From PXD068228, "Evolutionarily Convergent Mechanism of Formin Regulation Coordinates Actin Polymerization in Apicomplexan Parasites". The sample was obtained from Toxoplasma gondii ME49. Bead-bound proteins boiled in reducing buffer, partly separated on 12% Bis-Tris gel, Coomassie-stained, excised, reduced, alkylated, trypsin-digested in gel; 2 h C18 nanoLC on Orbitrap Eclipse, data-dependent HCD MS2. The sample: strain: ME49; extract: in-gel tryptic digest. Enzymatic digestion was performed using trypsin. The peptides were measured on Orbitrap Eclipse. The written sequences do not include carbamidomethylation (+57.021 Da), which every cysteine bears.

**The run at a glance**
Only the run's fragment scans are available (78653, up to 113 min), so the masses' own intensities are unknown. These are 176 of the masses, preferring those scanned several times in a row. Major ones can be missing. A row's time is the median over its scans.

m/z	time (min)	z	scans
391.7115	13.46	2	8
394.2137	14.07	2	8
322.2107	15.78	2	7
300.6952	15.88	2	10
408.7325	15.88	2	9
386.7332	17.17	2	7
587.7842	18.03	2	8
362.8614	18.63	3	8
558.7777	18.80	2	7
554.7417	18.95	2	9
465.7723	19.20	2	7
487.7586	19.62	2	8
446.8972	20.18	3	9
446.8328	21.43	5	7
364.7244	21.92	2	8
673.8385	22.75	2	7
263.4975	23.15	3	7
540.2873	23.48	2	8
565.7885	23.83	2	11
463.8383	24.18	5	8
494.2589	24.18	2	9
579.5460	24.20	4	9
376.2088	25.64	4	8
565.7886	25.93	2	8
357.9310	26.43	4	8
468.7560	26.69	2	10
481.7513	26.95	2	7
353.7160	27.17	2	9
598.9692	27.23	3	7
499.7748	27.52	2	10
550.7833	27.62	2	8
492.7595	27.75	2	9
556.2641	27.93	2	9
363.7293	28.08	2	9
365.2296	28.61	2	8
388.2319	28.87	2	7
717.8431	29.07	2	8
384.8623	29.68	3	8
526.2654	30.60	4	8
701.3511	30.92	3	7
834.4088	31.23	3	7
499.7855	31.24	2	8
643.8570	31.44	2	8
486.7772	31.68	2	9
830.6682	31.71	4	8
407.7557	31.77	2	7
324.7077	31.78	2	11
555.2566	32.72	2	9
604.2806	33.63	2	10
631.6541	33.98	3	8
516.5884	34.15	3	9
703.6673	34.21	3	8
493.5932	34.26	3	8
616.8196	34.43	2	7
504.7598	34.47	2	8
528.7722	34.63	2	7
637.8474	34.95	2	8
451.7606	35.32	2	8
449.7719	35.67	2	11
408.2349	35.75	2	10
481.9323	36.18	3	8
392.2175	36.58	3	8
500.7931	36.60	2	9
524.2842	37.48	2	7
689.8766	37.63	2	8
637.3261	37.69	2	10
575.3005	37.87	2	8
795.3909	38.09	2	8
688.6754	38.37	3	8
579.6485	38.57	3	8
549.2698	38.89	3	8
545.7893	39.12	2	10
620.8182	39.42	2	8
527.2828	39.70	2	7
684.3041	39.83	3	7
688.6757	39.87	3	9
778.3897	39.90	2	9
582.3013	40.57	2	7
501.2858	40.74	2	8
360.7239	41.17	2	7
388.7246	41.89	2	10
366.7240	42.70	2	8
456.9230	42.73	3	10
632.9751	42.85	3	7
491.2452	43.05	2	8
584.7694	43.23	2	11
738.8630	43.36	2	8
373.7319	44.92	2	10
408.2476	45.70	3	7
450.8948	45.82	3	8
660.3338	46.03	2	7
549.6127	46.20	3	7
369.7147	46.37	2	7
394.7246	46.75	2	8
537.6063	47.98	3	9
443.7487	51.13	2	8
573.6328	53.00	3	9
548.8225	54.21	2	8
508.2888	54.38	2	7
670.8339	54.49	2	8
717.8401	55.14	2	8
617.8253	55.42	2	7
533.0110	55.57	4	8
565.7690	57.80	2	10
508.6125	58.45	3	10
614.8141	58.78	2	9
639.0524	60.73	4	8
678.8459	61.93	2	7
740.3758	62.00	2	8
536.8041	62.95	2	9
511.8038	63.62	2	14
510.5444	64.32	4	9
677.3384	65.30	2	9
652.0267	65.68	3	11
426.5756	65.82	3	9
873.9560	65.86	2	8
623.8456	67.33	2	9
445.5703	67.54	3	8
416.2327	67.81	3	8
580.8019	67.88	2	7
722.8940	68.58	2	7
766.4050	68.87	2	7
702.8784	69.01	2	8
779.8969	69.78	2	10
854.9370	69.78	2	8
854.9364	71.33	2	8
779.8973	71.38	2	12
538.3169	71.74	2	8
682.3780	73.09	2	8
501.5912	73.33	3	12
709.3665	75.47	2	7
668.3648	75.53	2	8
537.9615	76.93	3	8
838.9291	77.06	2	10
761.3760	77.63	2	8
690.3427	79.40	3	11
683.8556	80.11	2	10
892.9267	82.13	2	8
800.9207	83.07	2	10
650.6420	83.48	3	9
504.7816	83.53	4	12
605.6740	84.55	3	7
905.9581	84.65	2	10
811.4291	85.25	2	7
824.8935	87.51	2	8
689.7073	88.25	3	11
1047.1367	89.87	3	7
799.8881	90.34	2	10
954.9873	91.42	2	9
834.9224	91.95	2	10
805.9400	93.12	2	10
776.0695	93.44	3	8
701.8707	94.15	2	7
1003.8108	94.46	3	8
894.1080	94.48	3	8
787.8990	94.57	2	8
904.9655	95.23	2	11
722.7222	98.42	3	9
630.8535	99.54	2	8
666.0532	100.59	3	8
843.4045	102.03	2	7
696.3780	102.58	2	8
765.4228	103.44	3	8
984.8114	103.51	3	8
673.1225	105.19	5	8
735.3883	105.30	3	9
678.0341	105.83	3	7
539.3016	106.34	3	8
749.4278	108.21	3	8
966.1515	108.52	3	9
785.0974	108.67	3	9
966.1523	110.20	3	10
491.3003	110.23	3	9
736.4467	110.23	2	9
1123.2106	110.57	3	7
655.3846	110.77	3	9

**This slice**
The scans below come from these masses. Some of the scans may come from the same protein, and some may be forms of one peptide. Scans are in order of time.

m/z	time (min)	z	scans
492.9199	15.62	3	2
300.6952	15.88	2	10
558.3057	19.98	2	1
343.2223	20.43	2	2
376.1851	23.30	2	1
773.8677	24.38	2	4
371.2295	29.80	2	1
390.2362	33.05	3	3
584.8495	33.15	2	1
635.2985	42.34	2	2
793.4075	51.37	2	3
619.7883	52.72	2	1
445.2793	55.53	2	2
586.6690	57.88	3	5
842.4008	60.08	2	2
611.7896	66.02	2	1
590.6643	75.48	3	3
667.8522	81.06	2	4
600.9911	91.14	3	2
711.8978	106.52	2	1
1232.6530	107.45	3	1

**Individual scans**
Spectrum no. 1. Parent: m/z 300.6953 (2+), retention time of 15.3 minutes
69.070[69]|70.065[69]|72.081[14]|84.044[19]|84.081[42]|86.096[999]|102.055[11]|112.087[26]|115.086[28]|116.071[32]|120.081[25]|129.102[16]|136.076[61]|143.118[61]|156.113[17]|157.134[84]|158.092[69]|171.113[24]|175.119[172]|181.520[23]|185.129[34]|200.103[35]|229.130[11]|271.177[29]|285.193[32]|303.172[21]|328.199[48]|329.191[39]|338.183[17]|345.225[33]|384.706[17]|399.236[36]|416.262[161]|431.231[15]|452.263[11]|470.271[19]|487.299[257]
Peak annotations: no assignments
Call: no peptide assigned

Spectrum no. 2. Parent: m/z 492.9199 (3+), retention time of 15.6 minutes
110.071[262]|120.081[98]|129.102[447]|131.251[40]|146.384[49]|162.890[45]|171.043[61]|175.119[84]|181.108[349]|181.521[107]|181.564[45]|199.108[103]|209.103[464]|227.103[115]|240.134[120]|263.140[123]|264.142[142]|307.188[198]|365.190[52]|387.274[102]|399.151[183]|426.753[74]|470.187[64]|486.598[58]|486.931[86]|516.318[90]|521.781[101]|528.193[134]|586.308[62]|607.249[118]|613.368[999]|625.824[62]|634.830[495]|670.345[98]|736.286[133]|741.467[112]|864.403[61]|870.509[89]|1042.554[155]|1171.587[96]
Peak annotations: 110.071 -> H immonium, 175.119 -> y1, 181.108 -> a2, 199.108 -> int PE-28, 209.103 -> b2, 227.103 -> int PE, 307.188 -> y5^2+, 387.274 -> y3, 399.151 -> int PEGD, 426.753 -> y7-18^2+, 516.318 -> y4, 521.781 -> y9^2+, 528.193 -> int PEGDE, 586.308 -> y10^2+, 607.249 -> b6, 613.368 -> y5, 625.824 -> y11-18^2+, 634.830 -> y11^2+, 670.345 -> y12^2+, 736.286 -> b7, 741.467 -> y6, 870.509 -> y7, 1042.554 -> y9, 1171.587 -> y10
Call: HAPEGDEKPEVIR
Certainty: 0.99
Runners-up: none found
Protein: Pyruvate dehydrogenase complex subunit PDH-E3I (PDHE3I, S8GG49)

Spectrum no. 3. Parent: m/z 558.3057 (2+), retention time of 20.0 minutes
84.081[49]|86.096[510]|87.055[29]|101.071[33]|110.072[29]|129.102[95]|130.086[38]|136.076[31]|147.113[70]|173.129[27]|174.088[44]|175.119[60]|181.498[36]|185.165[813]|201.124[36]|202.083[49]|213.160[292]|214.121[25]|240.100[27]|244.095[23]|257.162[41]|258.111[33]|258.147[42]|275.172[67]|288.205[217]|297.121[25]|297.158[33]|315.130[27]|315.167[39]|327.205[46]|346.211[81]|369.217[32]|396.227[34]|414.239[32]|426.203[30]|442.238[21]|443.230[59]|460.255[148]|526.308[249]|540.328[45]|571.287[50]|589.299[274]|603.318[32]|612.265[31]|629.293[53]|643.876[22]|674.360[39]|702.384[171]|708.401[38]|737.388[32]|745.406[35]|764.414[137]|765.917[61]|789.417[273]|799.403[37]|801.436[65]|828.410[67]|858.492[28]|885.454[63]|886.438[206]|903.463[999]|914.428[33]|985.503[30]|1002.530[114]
Peak annotations: 84.081 -> K-17 immonium, 86.096 -> L/I immonium, 87.055 -> N immonium, 101.071 -> Q immonium, 129.102 -> y1-18, 130.086 -> y1-17, 147.113 -> y1, 173.129 -> int SI-28, 174.088 -> int NS-28, 185.165 -> a2, 201.124 -> int SI, 202.083 -> int NS, 213.160 -> b2, 214.121 -> int VN, 244.095 -> int EN, 257.162 -> y2-18, 258.147 -> y2-17, 275.172 -> y2, 297.121 -> int ENA-18, 297.158 -> int NSI-18, 315.130 -> int ENA, 315.167 -> int NSI, 327.205 -> b3, 346.211 -> y3, 396.227 -> b4-18, 414.239 -> b4, 443.230 -> y4-17, 460.255 -> y4, 571.287 -> y5-18, 589.299 -> y5, 702.384 -> y6, 789.417 -> y7, 885.454 -> y8-18, 886.438 -> y8-17, 903.463 -> y8, 985.503 -> y9-17, 1002.530 -> y9
Call: LVNSIENAQK
Certainty: 0.99
Runners-up: none found
Protein: peptidylprolyl isomerase (TGME49_229940, A0A125YII8)

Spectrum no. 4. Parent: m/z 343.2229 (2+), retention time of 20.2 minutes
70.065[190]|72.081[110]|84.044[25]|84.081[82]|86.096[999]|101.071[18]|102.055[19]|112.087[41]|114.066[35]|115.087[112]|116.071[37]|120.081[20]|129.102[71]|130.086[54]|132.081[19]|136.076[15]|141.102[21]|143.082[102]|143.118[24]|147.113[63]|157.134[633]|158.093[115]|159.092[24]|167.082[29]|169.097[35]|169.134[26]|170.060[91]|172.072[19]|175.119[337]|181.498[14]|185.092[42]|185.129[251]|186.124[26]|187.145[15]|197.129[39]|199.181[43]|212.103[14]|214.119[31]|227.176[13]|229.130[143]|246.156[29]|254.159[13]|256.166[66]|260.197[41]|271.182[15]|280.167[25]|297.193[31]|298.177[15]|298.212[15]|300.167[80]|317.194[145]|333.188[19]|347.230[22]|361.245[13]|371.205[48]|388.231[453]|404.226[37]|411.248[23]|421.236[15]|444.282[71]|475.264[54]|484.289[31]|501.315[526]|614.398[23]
Peak annotations: 86.096 -> L/I immonium, 112.087 -> R-17 immonium, 115.087 -> int AA-28, 143.082 -> int AA, 157.134 -> a2, 158.093 -> y1-17, 175.119 -> y1, 185.129 -> b2, 199.181 -> int LL-28, 214.119 -> int AAA, 227.176 -> int LL, 229.130 -> y2-17, 246.156 -> y2, 256.166 -> int LAA, 298.212 -> b3, 300.167 -> y3-17, 317.194 -> y3, 371.205 -> y4-17, 388.231 -> y4, 484.289 -> y5-17, 501.315 -> y5, 614.398 -> y6
Call: ALLAAAR
Certainty: 0.99
Runners-up: none found
Protein: Pyruvate dehydrogenase complex subunit PDH-E3I (PDHE3I, S8GG49)

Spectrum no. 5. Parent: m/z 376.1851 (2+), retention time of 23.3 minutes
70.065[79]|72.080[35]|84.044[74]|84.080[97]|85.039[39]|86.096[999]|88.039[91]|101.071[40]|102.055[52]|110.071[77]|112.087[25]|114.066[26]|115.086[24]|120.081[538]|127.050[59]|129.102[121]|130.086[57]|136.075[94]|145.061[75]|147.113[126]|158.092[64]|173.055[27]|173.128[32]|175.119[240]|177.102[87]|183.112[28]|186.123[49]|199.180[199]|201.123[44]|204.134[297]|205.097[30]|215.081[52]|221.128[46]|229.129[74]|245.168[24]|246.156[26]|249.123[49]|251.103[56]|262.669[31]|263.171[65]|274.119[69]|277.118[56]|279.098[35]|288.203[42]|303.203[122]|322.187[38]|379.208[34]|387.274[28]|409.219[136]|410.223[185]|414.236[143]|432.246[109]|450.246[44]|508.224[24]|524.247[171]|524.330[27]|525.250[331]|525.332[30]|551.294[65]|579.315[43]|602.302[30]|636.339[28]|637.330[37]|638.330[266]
Peak annotations: 72.080 -> V immonium, 84.044 -> E-18 immonium, 84.080 -> K-17 immonium, 88.039 -> a1, 102.055 -> E immonium, 120.081 -> F immonium, 129.102 -> y1-18, 130.086 -> y1-17, 145.061 -> a2, 147.113 -> y1, 173.055 -> b2, 186.123 -> y2-18, 204.134 -> y2, 303.203 -> y3, 414.236 -> y4-18, 432.246 -> y4, 579.315 -> y5, 636.339 -> y6
Call: DGFEVGK
Certainty: 0.99
Runners-up: none found
Protein: Pyruvate dehydrogenase complex subunit PDH-E3I (PDHE3I, S8GG49)
Another precursor seems to contribute: ISTAFGR [z=2] - 175.119 -> y1, 201.123 -> b2, 379.208 -> y3, 450.246 -> y4, 551.294 -> y5, 638.330 -> y6

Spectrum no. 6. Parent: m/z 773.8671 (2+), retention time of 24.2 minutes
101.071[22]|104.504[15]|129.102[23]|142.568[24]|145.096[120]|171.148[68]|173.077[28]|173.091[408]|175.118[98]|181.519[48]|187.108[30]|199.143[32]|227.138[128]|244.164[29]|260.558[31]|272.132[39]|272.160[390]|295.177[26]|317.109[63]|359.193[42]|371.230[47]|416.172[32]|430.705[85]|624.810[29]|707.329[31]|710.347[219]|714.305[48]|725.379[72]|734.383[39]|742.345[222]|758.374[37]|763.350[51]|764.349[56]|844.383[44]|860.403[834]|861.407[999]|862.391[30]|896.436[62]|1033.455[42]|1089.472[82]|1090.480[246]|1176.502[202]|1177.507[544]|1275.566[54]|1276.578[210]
Peak annotations: 145.096 -> a2, 171.148 -> int VV-28, 173.091 -> b2, 175.118 -> y1, 187.108 -> int VS, 199.143 -> int VV, 244.164 -> a3, 272.132 -> y2-17, 272.160 -> b3, 317.109 -> int SGGD, 371.230 -> b4, 430.705 -> y8^2+, 763.350 -> y7, 860.403 -> y8, 1089.472 -> y11, 1176.502 -> y12, 1275.566 -> y13
Call: TAVVSGGDPGGTCVNR
Certainty: 0.90
Runners-up: none found
Protein: Pyruvate dehydrogenase complex subunit PDH-E3I (PDHE3I, S8GG49)

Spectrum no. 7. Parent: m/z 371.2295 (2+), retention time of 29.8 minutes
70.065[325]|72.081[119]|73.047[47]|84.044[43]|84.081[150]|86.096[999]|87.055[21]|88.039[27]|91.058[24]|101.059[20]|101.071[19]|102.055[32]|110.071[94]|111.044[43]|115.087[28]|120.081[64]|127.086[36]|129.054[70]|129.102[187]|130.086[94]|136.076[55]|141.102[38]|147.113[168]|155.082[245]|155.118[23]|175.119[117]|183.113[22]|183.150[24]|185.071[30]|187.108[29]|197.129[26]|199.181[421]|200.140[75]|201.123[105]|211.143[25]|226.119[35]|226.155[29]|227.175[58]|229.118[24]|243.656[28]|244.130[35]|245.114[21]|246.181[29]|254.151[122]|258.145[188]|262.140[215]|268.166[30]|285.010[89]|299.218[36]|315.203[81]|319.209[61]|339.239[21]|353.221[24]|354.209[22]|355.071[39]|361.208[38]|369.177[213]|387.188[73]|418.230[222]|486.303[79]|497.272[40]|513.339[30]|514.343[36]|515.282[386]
Peak annotations: 70.065 -> P immonium, 72.081 -> V immonium, 84.081 -> K-17 immonium, 86.096 -> L/I immonium, 88.039 -> D immonium, 127.086 -> int PG-28, 129.102 -> y1-18, 130.086 -> y1-17, 147.113 -> y1, 155.082 -> int PG, 183.150 -> int LP-28, 199.181 -> a2, 211.143 -> int LP, 227.175 -> b2, 244.130 -> y2-18, 245.114 -> y2-17, 254.151 -> int PGV, 258.145 -> y5^2+, 262.140 -> y2, 268.166 -> int LPG, 361.208 -> y3, 369.177 -> int PGVD, 418.230 -> y4, 497.272 -> y5-18, 515.282 -> y5
Call: LLPGVDK
Certainty: 0.85
Runners-up: none found
Protein: Pyruvate dehydrogenase complex subunit PDH-E3I (PDHE3I, S8GG49)

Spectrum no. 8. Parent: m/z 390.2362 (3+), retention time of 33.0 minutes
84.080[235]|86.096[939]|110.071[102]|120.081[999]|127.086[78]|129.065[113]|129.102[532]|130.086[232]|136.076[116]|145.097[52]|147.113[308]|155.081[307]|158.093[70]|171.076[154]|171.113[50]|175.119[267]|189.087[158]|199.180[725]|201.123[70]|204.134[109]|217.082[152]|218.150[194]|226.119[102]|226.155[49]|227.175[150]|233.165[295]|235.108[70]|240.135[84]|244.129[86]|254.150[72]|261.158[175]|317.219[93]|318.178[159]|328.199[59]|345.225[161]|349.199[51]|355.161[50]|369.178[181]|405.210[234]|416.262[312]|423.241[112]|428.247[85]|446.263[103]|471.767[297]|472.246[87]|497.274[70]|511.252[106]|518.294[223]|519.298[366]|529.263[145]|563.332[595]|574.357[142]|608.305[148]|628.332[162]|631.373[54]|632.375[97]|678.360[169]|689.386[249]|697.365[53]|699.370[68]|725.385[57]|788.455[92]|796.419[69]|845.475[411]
Against scan 7, this peptide measures about 427.24 Da heavier. Shared peaks include that scan's b2 and y1. Moved by the same mass, divided by the ion's charge: scan 7's y2 to 689.386 (y6 here), y3 to 788.455 (y7 here), y4 to 845.475 (y8 here), y5^2+ to 471.767 (y9^2+ here).
Peak annotations: 84.080 -> K-17 immonium, 86.096 -> L/I immonium, 129.102 -> y1-18, 130.086 -> y1-17, 147.113 -> y1, 199.180 -> a2, 201.123 -> y2-17, 218.150 -> y2, 227.175 -> b2, 254.150 -> int PGV, 317.219 -> y3, 369.178 -> int PGVD, 423.241 -> y8^2+, 428.247 -> y4-18, 446.263 -> y4, 471.767 -> y9^2+, 497.274 -> int PGVDK, 519.298 -> y10-18^2+, 574.357 -> y5, 689.386 -> y6, 788.455 -> y7, 845.475 -> y8
Call: LLPGVDKEVAK
Certainty: 0.99
Runners-up: none found
Protein: Pyruvate dehydrogenase complex subunit PDH-E3I (PDHE3I, S8GG49)

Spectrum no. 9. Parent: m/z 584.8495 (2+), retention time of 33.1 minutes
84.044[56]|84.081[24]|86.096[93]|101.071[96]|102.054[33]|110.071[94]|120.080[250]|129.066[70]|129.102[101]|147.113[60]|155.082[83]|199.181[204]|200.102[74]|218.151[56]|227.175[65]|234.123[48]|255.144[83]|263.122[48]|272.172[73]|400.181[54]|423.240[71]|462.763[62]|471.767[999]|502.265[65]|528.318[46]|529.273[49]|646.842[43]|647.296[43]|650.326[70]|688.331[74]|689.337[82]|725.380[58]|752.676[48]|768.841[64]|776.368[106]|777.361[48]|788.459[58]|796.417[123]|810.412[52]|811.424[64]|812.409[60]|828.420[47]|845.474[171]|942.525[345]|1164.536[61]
Same neutral mass as scan 8, in a different charge state and at about the same time. Shared peaks include scan 8's b2, y1, y2, y7, y8, y8^2+ and y9^2+.
Peak annotations: 84.044 -> E-18 immonium, 84.081 -> K-17 immonium, 86.096 -> L/I immonium, 102.054 -> E immonium, 129.102 -> y1-18, 147.113 -> y1, 155.082 -> int PG, 199.181 -> a2, 218.151 -> y2, 227.175 -> b2, 423.240 -> y8^2+, 462.763 -> y9-18^2+, 471.767 -> y9^2+, 528.318 -> y10^2+, 788.459 -> y7, 845.474 -> y8, 942.525 -> y9
Call: LLPGVDKEVAK
Certainty: 0.99
Runners-up: none found
Protein: Pyruvate dehydrogenase complex subunit PDH-E3I (PDHE3I, S8GG49)

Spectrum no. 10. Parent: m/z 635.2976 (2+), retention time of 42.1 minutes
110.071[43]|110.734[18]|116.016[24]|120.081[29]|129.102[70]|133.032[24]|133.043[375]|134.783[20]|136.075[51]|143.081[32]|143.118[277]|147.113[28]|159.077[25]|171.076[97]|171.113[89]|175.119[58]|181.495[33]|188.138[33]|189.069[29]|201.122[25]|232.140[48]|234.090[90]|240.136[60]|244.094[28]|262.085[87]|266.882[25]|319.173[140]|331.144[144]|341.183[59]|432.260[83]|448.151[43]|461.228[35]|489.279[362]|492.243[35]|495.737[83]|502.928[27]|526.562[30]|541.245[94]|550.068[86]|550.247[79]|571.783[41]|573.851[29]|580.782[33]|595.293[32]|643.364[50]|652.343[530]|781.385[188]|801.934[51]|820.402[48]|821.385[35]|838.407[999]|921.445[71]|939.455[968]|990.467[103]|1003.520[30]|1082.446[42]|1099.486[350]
Peak annotations: 133.043 -> C(cam) immonium, 136.075 -> Y immonium, 143.118 -> a2, 159.077 -> int TG, 171.113 -> b2, 175.119 -> y1, 201.122 -> int LS, 232.140 -> y2, 234.090 -> int CT-28, 262.085 -> int CT, 319.173 -> y3, 331.144 -> b3, 432.260 -> y4, 448.151 -> int CTGE, 461.228 -> y9-18^2+, 489.279 -> y5, 541.245 -> y10-18^2+, 550.247 -> y10^2+, 652.343 -> y6, 781.385 -> y7, 820.402 -> y8-18, 821.385 -> y8-17, 838.407 -> y8, 921.445 -> y9-18, 939.455 -> y9, 1099.486 -> y10
Call: GLCTGEYGLSGR
Certainty: 0.99
Runners-up: none found
Protein: peptidylprolyl isomerase (TGME49_229940, A0A125YII8)

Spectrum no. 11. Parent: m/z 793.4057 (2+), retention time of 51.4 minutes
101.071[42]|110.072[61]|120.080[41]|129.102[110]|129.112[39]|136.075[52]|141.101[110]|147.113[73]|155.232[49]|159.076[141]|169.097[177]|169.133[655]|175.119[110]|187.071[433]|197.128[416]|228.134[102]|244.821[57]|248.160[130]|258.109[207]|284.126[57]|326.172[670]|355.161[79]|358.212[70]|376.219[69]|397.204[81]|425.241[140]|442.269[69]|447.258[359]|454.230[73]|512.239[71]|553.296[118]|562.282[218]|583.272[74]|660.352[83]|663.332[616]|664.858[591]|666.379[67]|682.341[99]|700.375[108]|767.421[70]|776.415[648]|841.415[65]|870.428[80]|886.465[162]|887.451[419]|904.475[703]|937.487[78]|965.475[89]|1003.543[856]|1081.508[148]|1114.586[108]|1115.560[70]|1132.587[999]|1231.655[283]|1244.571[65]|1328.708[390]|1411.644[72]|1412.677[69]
Peak annotations: 101.071 -> Q immonium, 129.102 -> y1-18, 141.101 -> int AP-28, 147.113 -> y1, 159.076 -> a2, 169.097 -> int AP, 169.133 -> int PV-28, 187.071 -> b2, 197.128 -> int PV, 228.134 -> int VQ, 248.160 -> y2, 258.109 -> b3, 326.172 -> int PVE, 355.161 -> b4, 358.212 -> y3-18, 376.219 -> y3, 425.241 -> int PVEV, 442.269 -> int VQLT, 447.258 -> y4, 454.230 -> b5, 553.296 -> int PVEVQ, 562.282 -> y5, 583.272 -> b6, 663.332 -> y6, 664.858 -> y12^2+, 666.379 -> int PVEVQL, 682.341 -> b7, 700.375 -> y13^2+, 776.415 -> y7, 886.465 -> y8-18, 887.451 -> y8-17, 904.475 -> y8, 1003.543 -> y9, 1115.560 -> y10-17, 1132.587 -> y10, 1231.655 -> y11, 1328.708 -> y12
Call: GEAPVEVQLTDAQTK
Certainty: 0.99
Runners-up: none found
Protein: Pyruvate dehydrogenase complex subunit PDH-E3I (PDHE3I, S8GG49)

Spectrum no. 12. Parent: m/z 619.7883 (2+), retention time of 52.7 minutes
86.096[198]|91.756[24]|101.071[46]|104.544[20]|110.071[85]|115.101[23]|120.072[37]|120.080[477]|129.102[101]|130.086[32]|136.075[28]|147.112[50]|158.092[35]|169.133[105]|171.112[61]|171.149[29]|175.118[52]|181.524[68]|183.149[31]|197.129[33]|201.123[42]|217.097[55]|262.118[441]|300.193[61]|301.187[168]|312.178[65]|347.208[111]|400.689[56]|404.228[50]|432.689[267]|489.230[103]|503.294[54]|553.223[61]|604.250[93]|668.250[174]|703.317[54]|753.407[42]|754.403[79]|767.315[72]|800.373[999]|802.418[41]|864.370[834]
Peak annotations: 86.096 -> L/I immonium, 120.080 -> F immonium, 158.092 -> y1-17, 169.133 -> int PV-28, 175.118 -> y1, 197.129 -> int PV, 262.118 -> b3, 400.689 -> y7-64^2+, 432.689 -> y7^2+, 489.230 -> y8^2+, 553.223 -> y4, 604.250 -> y5-64, 668.250 -> y5, 703.317 -> y6-64, 767.315 -> y6, 800.373 -> y7-64, 864.370 -> y7
Call: GGFIPVDACM[Oxidation]R
Certainty: 0.99
Runners-up: none found
Protein: Pyruvate dehydrogenase complex subunit PDH-E3I (PDHE3I, S8GG49)

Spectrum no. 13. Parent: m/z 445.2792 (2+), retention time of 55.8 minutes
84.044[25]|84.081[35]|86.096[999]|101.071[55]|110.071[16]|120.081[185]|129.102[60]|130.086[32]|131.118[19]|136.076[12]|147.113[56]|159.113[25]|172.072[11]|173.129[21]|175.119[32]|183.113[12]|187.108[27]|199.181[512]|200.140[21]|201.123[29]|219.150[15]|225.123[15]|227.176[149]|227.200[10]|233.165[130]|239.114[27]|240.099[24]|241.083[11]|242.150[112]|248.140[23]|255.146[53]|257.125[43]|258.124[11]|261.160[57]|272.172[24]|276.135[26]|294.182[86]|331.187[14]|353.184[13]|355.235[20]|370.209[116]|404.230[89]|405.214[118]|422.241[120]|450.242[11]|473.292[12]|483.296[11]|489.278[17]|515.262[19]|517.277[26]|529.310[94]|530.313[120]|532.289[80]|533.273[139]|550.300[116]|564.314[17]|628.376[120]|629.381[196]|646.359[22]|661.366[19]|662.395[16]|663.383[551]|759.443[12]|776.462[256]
Peak annotations: 84.044 -> Q-17 immonium, 84.081 -> K-17 immonium, 86.096 -> L/I immonium, 101.071 -> Q immonium, 120.081 -> F immonium, 129.102 -> y1-18, 130.086 -> y1-17, 147.113 -> y1, 199.181 -> a2, 227.176 -> b2, 242.150 -> int LQ, 248.140 -> int QF-28, 257.125 -> int QQ, 276.135 -> int QF, 294.182 -> y2, 355.235 -> int LLQ, 370.209 -> int LQQ, 404.230 -> y3-18, 405.214 -> y3-17, 422.241 -> y3, 483.296 -> int LLQQ, 517.277 -> int LQQF, 532.289 -> y4-18, 533.273 -> y4-17, 550.300 -> y4, 646.359 -> y5-17, 663.383 -> y5, 759.443 -> y6-17, 776.462 -> y6
Call: LLLQQFK
Certainty: 0.99
Runners-up: none found
Protein: Pyruvate dehydrogenase complex subunit PDH-E3I (PDHE3I, S8GG49)

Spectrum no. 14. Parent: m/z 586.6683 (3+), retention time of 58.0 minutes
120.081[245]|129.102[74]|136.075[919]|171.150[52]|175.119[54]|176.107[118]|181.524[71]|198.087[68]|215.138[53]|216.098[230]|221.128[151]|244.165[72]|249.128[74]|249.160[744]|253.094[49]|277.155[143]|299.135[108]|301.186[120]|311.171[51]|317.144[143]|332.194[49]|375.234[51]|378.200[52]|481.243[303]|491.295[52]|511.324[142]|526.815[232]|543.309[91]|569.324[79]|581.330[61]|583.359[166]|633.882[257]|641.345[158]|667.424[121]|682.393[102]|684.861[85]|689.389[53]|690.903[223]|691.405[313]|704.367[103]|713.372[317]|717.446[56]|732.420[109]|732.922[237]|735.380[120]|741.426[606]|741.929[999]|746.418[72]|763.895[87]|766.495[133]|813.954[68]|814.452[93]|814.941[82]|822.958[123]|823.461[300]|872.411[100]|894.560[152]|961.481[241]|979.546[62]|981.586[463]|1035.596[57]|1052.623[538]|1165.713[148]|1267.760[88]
Peak annotations: 129.102 -> y1-18, 136.075 -> Y immonium, 198.087 -> int TN-18, 215.138 -> int TL, 216.098 -> int TN, 244.165 -> y2, 249.160 -> a2, 277.155 -> b2, 299.135 -> int TNT-18, 301.186 -> y3, 317.144 -> int TNT, 375.234 -> y7-17^2+, 378.200 -> b3, 491.295 -> y9^2+, 511.324 -> y5, 526.815 -> y10^2+, 583.359 -> y11^2+, 633.882 -> y12^2+, 667.424 -> y6, 682.393 -> y13-17^2+, 690.903 -> y13^2+, 691.405 -> y13^2+ isotope, 732.420 -> y14-18^2+, 732.922 -> y14-17^2+, 741.426 -> y14^2+, 741.929 -> y14^2+ isotope, 766.495 -> y7, 813.954 -> y15-18^2+, 814.452 -> y15-17^2+, 822.958 -> y15^2+, 894.560 -> y8, 981.586 -> y9, 1035.596 -> y10-17, 1052.623 -> y10, 1165.713 -> y11
Call: LYTNTLASQVRPLGPK
Certainty: 0.99
Runners-up: none found
Protein: Pyruvate dehydrogenase complex subunit PDH-E3I (PDHE3I, S8GG49)

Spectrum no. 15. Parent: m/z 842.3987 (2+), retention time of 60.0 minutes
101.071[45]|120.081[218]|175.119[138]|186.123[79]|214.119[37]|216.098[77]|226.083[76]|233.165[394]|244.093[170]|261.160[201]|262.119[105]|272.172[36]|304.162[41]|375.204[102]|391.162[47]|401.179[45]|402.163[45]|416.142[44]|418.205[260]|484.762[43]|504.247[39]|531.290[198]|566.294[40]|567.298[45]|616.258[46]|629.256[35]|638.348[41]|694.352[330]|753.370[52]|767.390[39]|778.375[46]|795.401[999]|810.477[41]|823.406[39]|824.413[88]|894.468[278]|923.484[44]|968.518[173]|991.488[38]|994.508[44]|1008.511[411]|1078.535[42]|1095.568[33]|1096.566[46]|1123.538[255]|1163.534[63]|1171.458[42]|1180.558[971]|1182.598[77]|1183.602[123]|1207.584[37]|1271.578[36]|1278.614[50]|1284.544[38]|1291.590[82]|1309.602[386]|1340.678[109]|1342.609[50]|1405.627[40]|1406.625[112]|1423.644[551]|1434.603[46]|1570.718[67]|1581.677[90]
Peak annotations: 120.081 -> F immonium, 175.119 -> y1, 186.123 -> int NV-28, 214.119 -> int NV, 216.098 -> int NE-28, 226.083 -> int NE-18, 233.165 -> a2, 244.093 -> int NE, 261.160 -> b2, 262.119 -> int FN, 304.162 -> y2, 375.204 -> b3, 391.162 -> int FNE, 401.179 -> y3-17, 416.142 -> int NEGD, 418.205 -> y3, 504.247 -> b4, 531.290 -> y4, 694.352 -> y5, 778.375 -> y6-17, 795.401 -> y6, 894.468 -> y7, 991.488 -> y8-17, 1008.511 -> y8, 1123.538 -> y9, 1163.534 -> y10-17, 1180.558 -> y10, 1291.590 -> y11-18, 1309.602 -> y11, 1405.627 -> y12-18, 1406.625 -> y12-17, 1423.644 -> y12, 1570.718 -> y13
Call: IFNEGDNVTYINER
Certainty: 0.90
Runners-up: none found
Protein: peptidylprolyl isomerase (TGME49_229940, A0A125YII8)

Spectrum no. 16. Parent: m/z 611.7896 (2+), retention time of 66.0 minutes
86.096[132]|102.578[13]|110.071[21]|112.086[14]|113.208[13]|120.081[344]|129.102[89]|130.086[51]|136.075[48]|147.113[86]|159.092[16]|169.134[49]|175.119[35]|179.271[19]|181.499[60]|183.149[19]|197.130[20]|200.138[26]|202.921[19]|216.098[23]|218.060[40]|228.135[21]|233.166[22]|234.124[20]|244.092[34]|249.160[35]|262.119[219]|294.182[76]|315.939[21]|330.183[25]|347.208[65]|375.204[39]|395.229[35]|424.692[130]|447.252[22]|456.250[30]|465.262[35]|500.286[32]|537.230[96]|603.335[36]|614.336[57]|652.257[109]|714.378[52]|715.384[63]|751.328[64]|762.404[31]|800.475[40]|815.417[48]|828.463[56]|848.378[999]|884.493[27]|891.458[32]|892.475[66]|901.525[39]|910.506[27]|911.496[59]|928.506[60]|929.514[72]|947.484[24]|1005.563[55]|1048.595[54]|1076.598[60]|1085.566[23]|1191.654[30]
Relative to scan 12, the neutral mass is about 16.00 Da lighter. Shared peaks include that scan's b3 and y1. Shifted by that mass, divided by the ion's charge: scan 12's y4 to 537.230, y5 to 652.257, y6 to 751.328, y7 to 848.378, y7^2+ to 424.692.
Peak annotations: 86.096 -> L/I immonium, 112.086 -> R-17 immonium, 120.081 -> F immonium, 169.134 -> int PV-28, 175.119 -> y1, 197.130 -> int PV, 234.124 -> a3, 262.119 -> b3, 347.208 -> a4, 375.204 -> b4, 424.692 -> y7^2+, 537.230 -> y4, 652.257 -> y5, 751.328 -> y6, 848.378 -> y7
Call: GGFIPVDACMR
Certainty: 0.99
Runners-up: none found
Protein: Pyruvate dehydrogenase complex subunit PDH-E3I (PDHE3I, S8GG49)

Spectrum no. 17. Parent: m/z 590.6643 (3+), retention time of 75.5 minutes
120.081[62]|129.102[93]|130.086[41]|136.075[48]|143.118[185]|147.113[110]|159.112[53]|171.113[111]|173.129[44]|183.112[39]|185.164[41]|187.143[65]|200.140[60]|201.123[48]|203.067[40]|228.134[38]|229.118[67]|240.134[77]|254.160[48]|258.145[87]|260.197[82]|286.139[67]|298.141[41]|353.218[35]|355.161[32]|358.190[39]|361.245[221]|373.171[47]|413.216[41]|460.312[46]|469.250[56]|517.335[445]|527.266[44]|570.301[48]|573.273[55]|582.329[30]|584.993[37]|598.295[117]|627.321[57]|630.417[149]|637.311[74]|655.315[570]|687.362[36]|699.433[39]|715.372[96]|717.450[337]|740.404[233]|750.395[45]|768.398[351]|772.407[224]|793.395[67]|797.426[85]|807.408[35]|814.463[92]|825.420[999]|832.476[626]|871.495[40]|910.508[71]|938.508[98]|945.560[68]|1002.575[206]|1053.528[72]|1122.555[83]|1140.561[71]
Peak annotations: 129.102 -> y1-18, 130.086 -> y1-17, 143.118 -> int GL-28, 147.113 -> y1, 171.113 -> int GL, 173.129 -> int SL-28, 183.112 -> int SL-18, 201.123 -> int SL, 203.067 -> int DS, 228.134 -> int GLG, 229.118 -> int LD, 240.134 -> int SLG-18, 254.160 -> b2, 258.145 -> int SLG, 260.197 -> y2, 286.139 -> int GLD, 361.245 -> y3, 373.171 -> int GLDS, 413.216 -> b8^2+, 460.312 -> y4, 469.250 -> b4, 517.335 -> y5, 527.266 -> b10^2+, 570.301 -> a5, 584.993 -> p-17^3+, 598.295 -> b5, 627.321 -> b12^2+, 630.417 -> y6, 637.311 -> b6-18, 655.315 -> b6, 699.433 -> y7-18, 717.450 -> y7, 740.404 -> a7, 750.395 -> b7-18, 768.398 -> b7, 797.426 -> a8, 807.408 -> b8-18, 814.463 -> y8-18, 825.420 -> b8, 832.476 -> y8, 910.508 -> a9, 938.508 -> b9, 945.560 -> y9, 1002.575 -> y10, 1053.528 -> b10, 1122.555 -> b11-18, 1140.561 -> b11
Call: RPNTEGLGLDSLGVTLK
Certainty: 0.99
Runners-up: none found
Protein: Pyruvate dehydrogenase complex subunit PDH-E3I (PDHE3I, S8GG49)

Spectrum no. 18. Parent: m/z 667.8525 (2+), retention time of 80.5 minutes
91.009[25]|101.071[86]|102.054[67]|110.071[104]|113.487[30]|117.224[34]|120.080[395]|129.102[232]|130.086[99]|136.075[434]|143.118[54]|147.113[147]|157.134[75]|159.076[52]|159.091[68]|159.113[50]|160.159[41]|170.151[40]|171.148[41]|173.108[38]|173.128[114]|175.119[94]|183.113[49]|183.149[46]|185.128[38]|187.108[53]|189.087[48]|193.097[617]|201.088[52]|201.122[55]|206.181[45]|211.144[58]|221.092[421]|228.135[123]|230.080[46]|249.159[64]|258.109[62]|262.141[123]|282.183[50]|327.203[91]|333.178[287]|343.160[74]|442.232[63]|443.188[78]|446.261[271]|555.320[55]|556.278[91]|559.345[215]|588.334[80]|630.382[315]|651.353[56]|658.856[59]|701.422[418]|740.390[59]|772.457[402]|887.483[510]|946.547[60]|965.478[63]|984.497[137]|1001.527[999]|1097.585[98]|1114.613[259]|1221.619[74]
Peak annotations: 129.102 -> y1-18, 130.086 -> y1-17, 136.075 -> Y immonium, 147.113 -> y1, 157.134 -> int AL-28, 185.128 -> int AL, 193.097 -> a2, 221.092 -> b2, 228.135 -> int LN, 258.109 -> int DAA, 262.141 -> y2, 327.203 -> int AAAL, 333.178 -> y3, 343.160 -> int LND, 446.261 -> y4, 559.345 -> y5, 630.382 -> y6, 701.422 -> y7, 772.457 -> y8, 887.483 -> y9, 1001.527 -> y10, 1097.585 -> y11-17, 1114.613 -> y11
Call: GYLNDAAALIADK
Certainty: 0.99
Runners-up: none found
Protein: peptidylprolyl isomerase (TGME49_229940, A0A125YII8)

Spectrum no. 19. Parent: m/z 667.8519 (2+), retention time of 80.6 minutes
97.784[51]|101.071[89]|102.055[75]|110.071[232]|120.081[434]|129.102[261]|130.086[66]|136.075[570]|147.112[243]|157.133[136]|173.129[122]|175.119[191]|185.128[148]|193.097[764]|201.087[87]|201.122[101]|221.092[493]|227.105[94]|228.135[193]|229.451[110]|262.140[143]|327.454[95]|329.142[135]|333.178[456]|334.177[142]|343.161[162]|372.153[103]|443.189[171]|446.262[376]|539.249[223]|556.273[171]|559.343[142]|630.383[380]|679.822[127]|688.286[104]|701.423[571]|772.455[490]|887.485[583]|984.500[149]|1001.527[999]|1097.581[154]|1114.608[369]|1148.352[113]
Same precursor as scan 18 and at about the same time. Shared peaks include scan 18's y4, y5, y6, y7, y8, y9, y10 and y11.
Peak annotations: 129.102 -> y1-18, 130.086 -> y1-17, 136.075 -> Y immonium, 147.112 -> y1, 157.133 -> int AL-28, 185.128 -> int AL, 193.097 -> a2, 221.092 -> b2, 228.135 -> int LN, 262.140 -> y2, 333.178 -> y3, 334.177 -> b3, 343.161 -> int LND, 372.153 -> int NDAA, 446.262 -> y4, 559.343 -> y5, 630.383 -> y6, 688.286 -> b7-17, 701.423 -> y7, 772.455 -> y8, 887.485 -> y9, 1001.527 -> y10, 1097.581 -> y11-17, 1114.608 -> y11
Call: GYLNDAAALIADK
Certainty: 0.99
Runners-up: none found
Protein: peptidylprolyl isomerase (TGME49_229940, A0A125YII8)

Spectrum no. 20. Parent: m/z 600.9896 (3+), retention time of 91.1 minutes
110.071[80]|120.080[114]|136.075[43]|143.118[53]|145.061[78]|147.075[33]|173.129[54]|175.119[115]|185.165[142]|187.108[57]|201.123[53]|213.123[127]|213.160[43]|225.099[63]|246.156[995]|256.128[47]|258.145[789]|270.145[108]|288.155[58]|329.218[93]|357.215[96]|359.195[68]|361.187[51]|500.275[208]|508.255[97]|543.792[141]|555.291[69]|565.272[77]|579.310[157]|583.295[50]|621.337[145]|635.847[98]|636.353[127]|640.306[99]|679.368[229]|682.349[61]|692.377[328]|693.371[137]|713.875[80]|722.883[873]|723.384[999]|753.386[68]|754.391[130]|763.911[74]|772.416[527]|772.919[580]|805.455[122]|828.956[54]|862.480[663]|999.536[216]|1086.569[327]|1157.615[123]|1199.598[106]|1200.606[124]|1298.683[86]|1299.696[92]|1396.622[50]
Peak annotations: 110.071 -> H immonium, 120.080 -> F immonium, 145.061 -> b2, 173.129 -> int SL-28, 175.119 -> y1, 185.165 -> int LV-28, 187.108 -> int VS, 201.123 -> int SL, 213.160 -> int LV, 225.099 -> int SH, 246.156 -> y2, 258.145 -> b3, 270.145 -> int SSL-18, 288.155 -> int SSL, 329.218 -> a4, 357.215 -> b4, 359.195 -> int SSLA, 361.187 -> y3, 500.275 -> y9^2+, 508.255 -> y4, 543.792 -> y10^2+, 555.291 -> b12^2+, 579.310 -> y11^2+, 621.337 -> y5, 635.847 -> y12^2+, 636.353 -> y12^2+ isotope, 679.368 -> y13^2+, 692.377 -> y6, 713.875 -> y14-18^2+, 722.883 -> y14^2+, 723.384 -> y14^2+ isotope, 763.911 -> y15-17^2+, 772.416 -> y15^2+, 772.919 -> y15^2+ isotope, 805.455 -> y7, 828.956 -> y16^2+, 862.480 -> y8, 999.536 -> y9, 1086.569 -> y10, 1157.615 -> y11
Call: SGLVSSLASHGIALFDAR
Certainty: 0.99
Runners-up: none found
Protein: Pyruvate dehydrogenase complex subunit PDH-E3I (PDHE3I, S8GG49)

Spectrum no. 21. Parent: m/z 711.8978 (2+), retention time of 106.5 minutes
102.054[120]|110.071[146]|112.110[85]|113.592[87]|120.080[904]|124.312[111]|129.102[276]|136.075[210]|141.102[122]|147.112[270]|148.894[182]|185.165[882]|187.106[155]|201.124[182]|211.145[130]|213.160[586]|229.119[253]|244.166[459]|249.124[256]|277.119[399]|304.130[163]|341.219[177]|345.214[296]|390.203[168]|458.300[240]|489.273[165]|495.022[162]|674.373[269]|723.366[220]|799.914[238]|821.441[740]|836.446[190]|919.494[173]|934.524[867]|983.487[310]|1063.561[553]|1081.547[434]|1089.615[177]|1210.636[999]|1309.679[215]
Peak annotations: 102.054 -> E immonium, 120.080 -> F immonium, 129.102 -> y1-18, 147.112 -> y1, 185.165 -> a2, 201.124 -> int DI-28, 213.160 -> b2, 229.119 -> int DI, 244.166 -> y2, 249.124 -> int FT, 277.119 -> int FE, 345.214 -> y3, 390.203 -> int FEL, 458.300 -> y4, 489.273 -> b4, 674.373 -> y6, 821.441 -> y7, 934.524 -> y8, 1063.561 -> y9, 1210.636 -> y10
Call: LVFELFTDITPK
Certainty: 0.99
Runners-up: none found
Protein: peptidylprolyl isomerase (TGME49_229940, A0A125YII8)

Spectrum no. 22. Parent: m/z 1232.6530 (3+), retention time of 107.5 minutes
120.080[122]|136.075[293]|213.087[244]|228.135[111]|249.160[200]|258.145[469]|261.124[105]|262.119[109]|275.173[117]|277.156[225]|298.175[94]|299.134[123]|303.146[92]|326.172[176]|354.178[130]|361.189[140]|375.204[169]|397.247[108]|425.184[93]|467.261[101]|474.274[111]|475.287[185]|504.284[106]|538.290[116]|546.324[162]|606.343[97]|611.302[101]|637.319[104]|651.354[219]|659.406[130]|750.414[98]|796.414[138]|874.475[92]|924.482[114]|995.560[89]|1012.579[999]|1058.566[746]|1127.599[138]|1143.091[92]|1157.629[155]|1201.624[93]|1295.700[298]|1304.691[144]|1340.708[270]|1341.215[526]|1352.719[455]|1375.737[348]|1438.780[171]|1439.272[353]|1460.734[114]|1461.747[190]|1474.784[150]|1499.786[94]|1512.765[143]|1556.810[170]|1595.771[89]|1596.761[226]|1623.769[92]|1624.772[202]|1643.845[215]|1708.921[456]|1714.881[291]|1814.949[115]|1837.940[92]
Peak annotations: 120.080 -> F immonium, 258.145 -> b3, 298.175 -> int PLS, 397.247 -> int VPLS, 504.284 -> y4-18, 874.475 -> y8, 1058.566 -> y10, 1157.629 -> y11, 1295.700 -> b13-18, 1304.691 -> y12, 1340.708 -> y26^2+, 1341.215 -> y26^2+ isotope, 1375.737 -> y13, 1438.780 -> y28^2+, 1439.272 -> y28^2+ isotope, 1474.784 -> y14, 1499.786 -> b15, 1708.921 -> y16
Call: SAVVSQTFPVPLSVSTASTQPHVAFVPSPASPFSLR
Certainty: 0.90
Runners-up: none found
Protein: Pyruvate dehydrogenase complex subunit PDH-E3I (PDHE3I, S8GG49)

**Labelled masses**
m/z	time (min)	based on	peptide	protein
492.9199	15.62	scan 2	HAPEGDEKPEVIR	PDHE3I
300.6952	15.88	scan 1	not assigned	-
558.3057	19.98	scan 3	LVNSIENAQK	peptidylprolyl isomerase (A0A125YII8)
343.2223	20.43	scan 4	ALLAAAR	PDHE3I
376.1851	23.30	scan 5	DGFEVGK	PDHE3I
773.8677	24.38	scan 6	TAVVSGGDPGGTCVNR	PDHE3I
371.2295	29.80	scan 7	LLPGVDK	PDHE3I
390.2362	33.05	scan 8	LLPGVDKEVAK	PDHE3I
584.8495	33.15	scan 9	LLPGVDKEVAK	PDHE3I
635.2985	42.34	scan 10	GLCTGEYGLSGR	peptidylprolyl isomerase (A0A125YII8)
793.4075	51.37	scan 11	GEAPVEVQLTDAQTK	PDHE3I
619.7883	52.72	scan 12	GGFIPVDACM[Oxidation]R	PDHE3I
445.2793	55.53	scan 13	LLLQQFK	PDHE3I
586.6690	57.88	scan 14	LYTNTLASQVRPLGPK	PDHE3I
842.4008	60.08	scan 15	IFNEGDNVTYINER	peptidylprolyl isomerase (A0A125YII8)
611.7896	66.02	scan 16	GGFIPVDACMR	PDHE3I
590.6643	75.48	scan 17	RPNTEGLGLDSLGVTLK	PDHE3I
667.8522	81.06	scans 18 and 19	GYLNDAAALIADK	peptidylprolyl isomerase (A0A125YII8)
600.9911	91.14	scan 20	SGLVSSLASHGIALFDAR	PDHE3I
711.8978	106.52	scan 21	LVFELFTDITPK	peptidylprolyl isomerase (A0A125YII8)
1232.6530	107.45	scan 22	SAVVSQTFPVPLSVSTASTQPHVAFVPSPASPFSLR	PDHE3I

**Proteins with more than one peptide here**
- Scans 2, 4, 5, 6, 7, 8, 9, 11, 12, 13, 14, 16, 17, 20 and 22: 13 peptides of Pyruvate dehydrogenase complex subunit PDH-E3I (PDHE3I, S8GG49). These scans cover residues 61-96, 167-182, 189-195, 237-254, 356-366, 371-377, 383-413, 431-447, 449-459, 463-475 and 543-549 of its 638 residues.
- Scans 3, 10, 15, 18, 19 and 21: 5 peptides of peptidylprolyl isomerase (TGME49_229940, A0A125YII8). These scans cover residues 20-31, 38-49, 441-453, 526-535 and 545-558 of its 587 residues.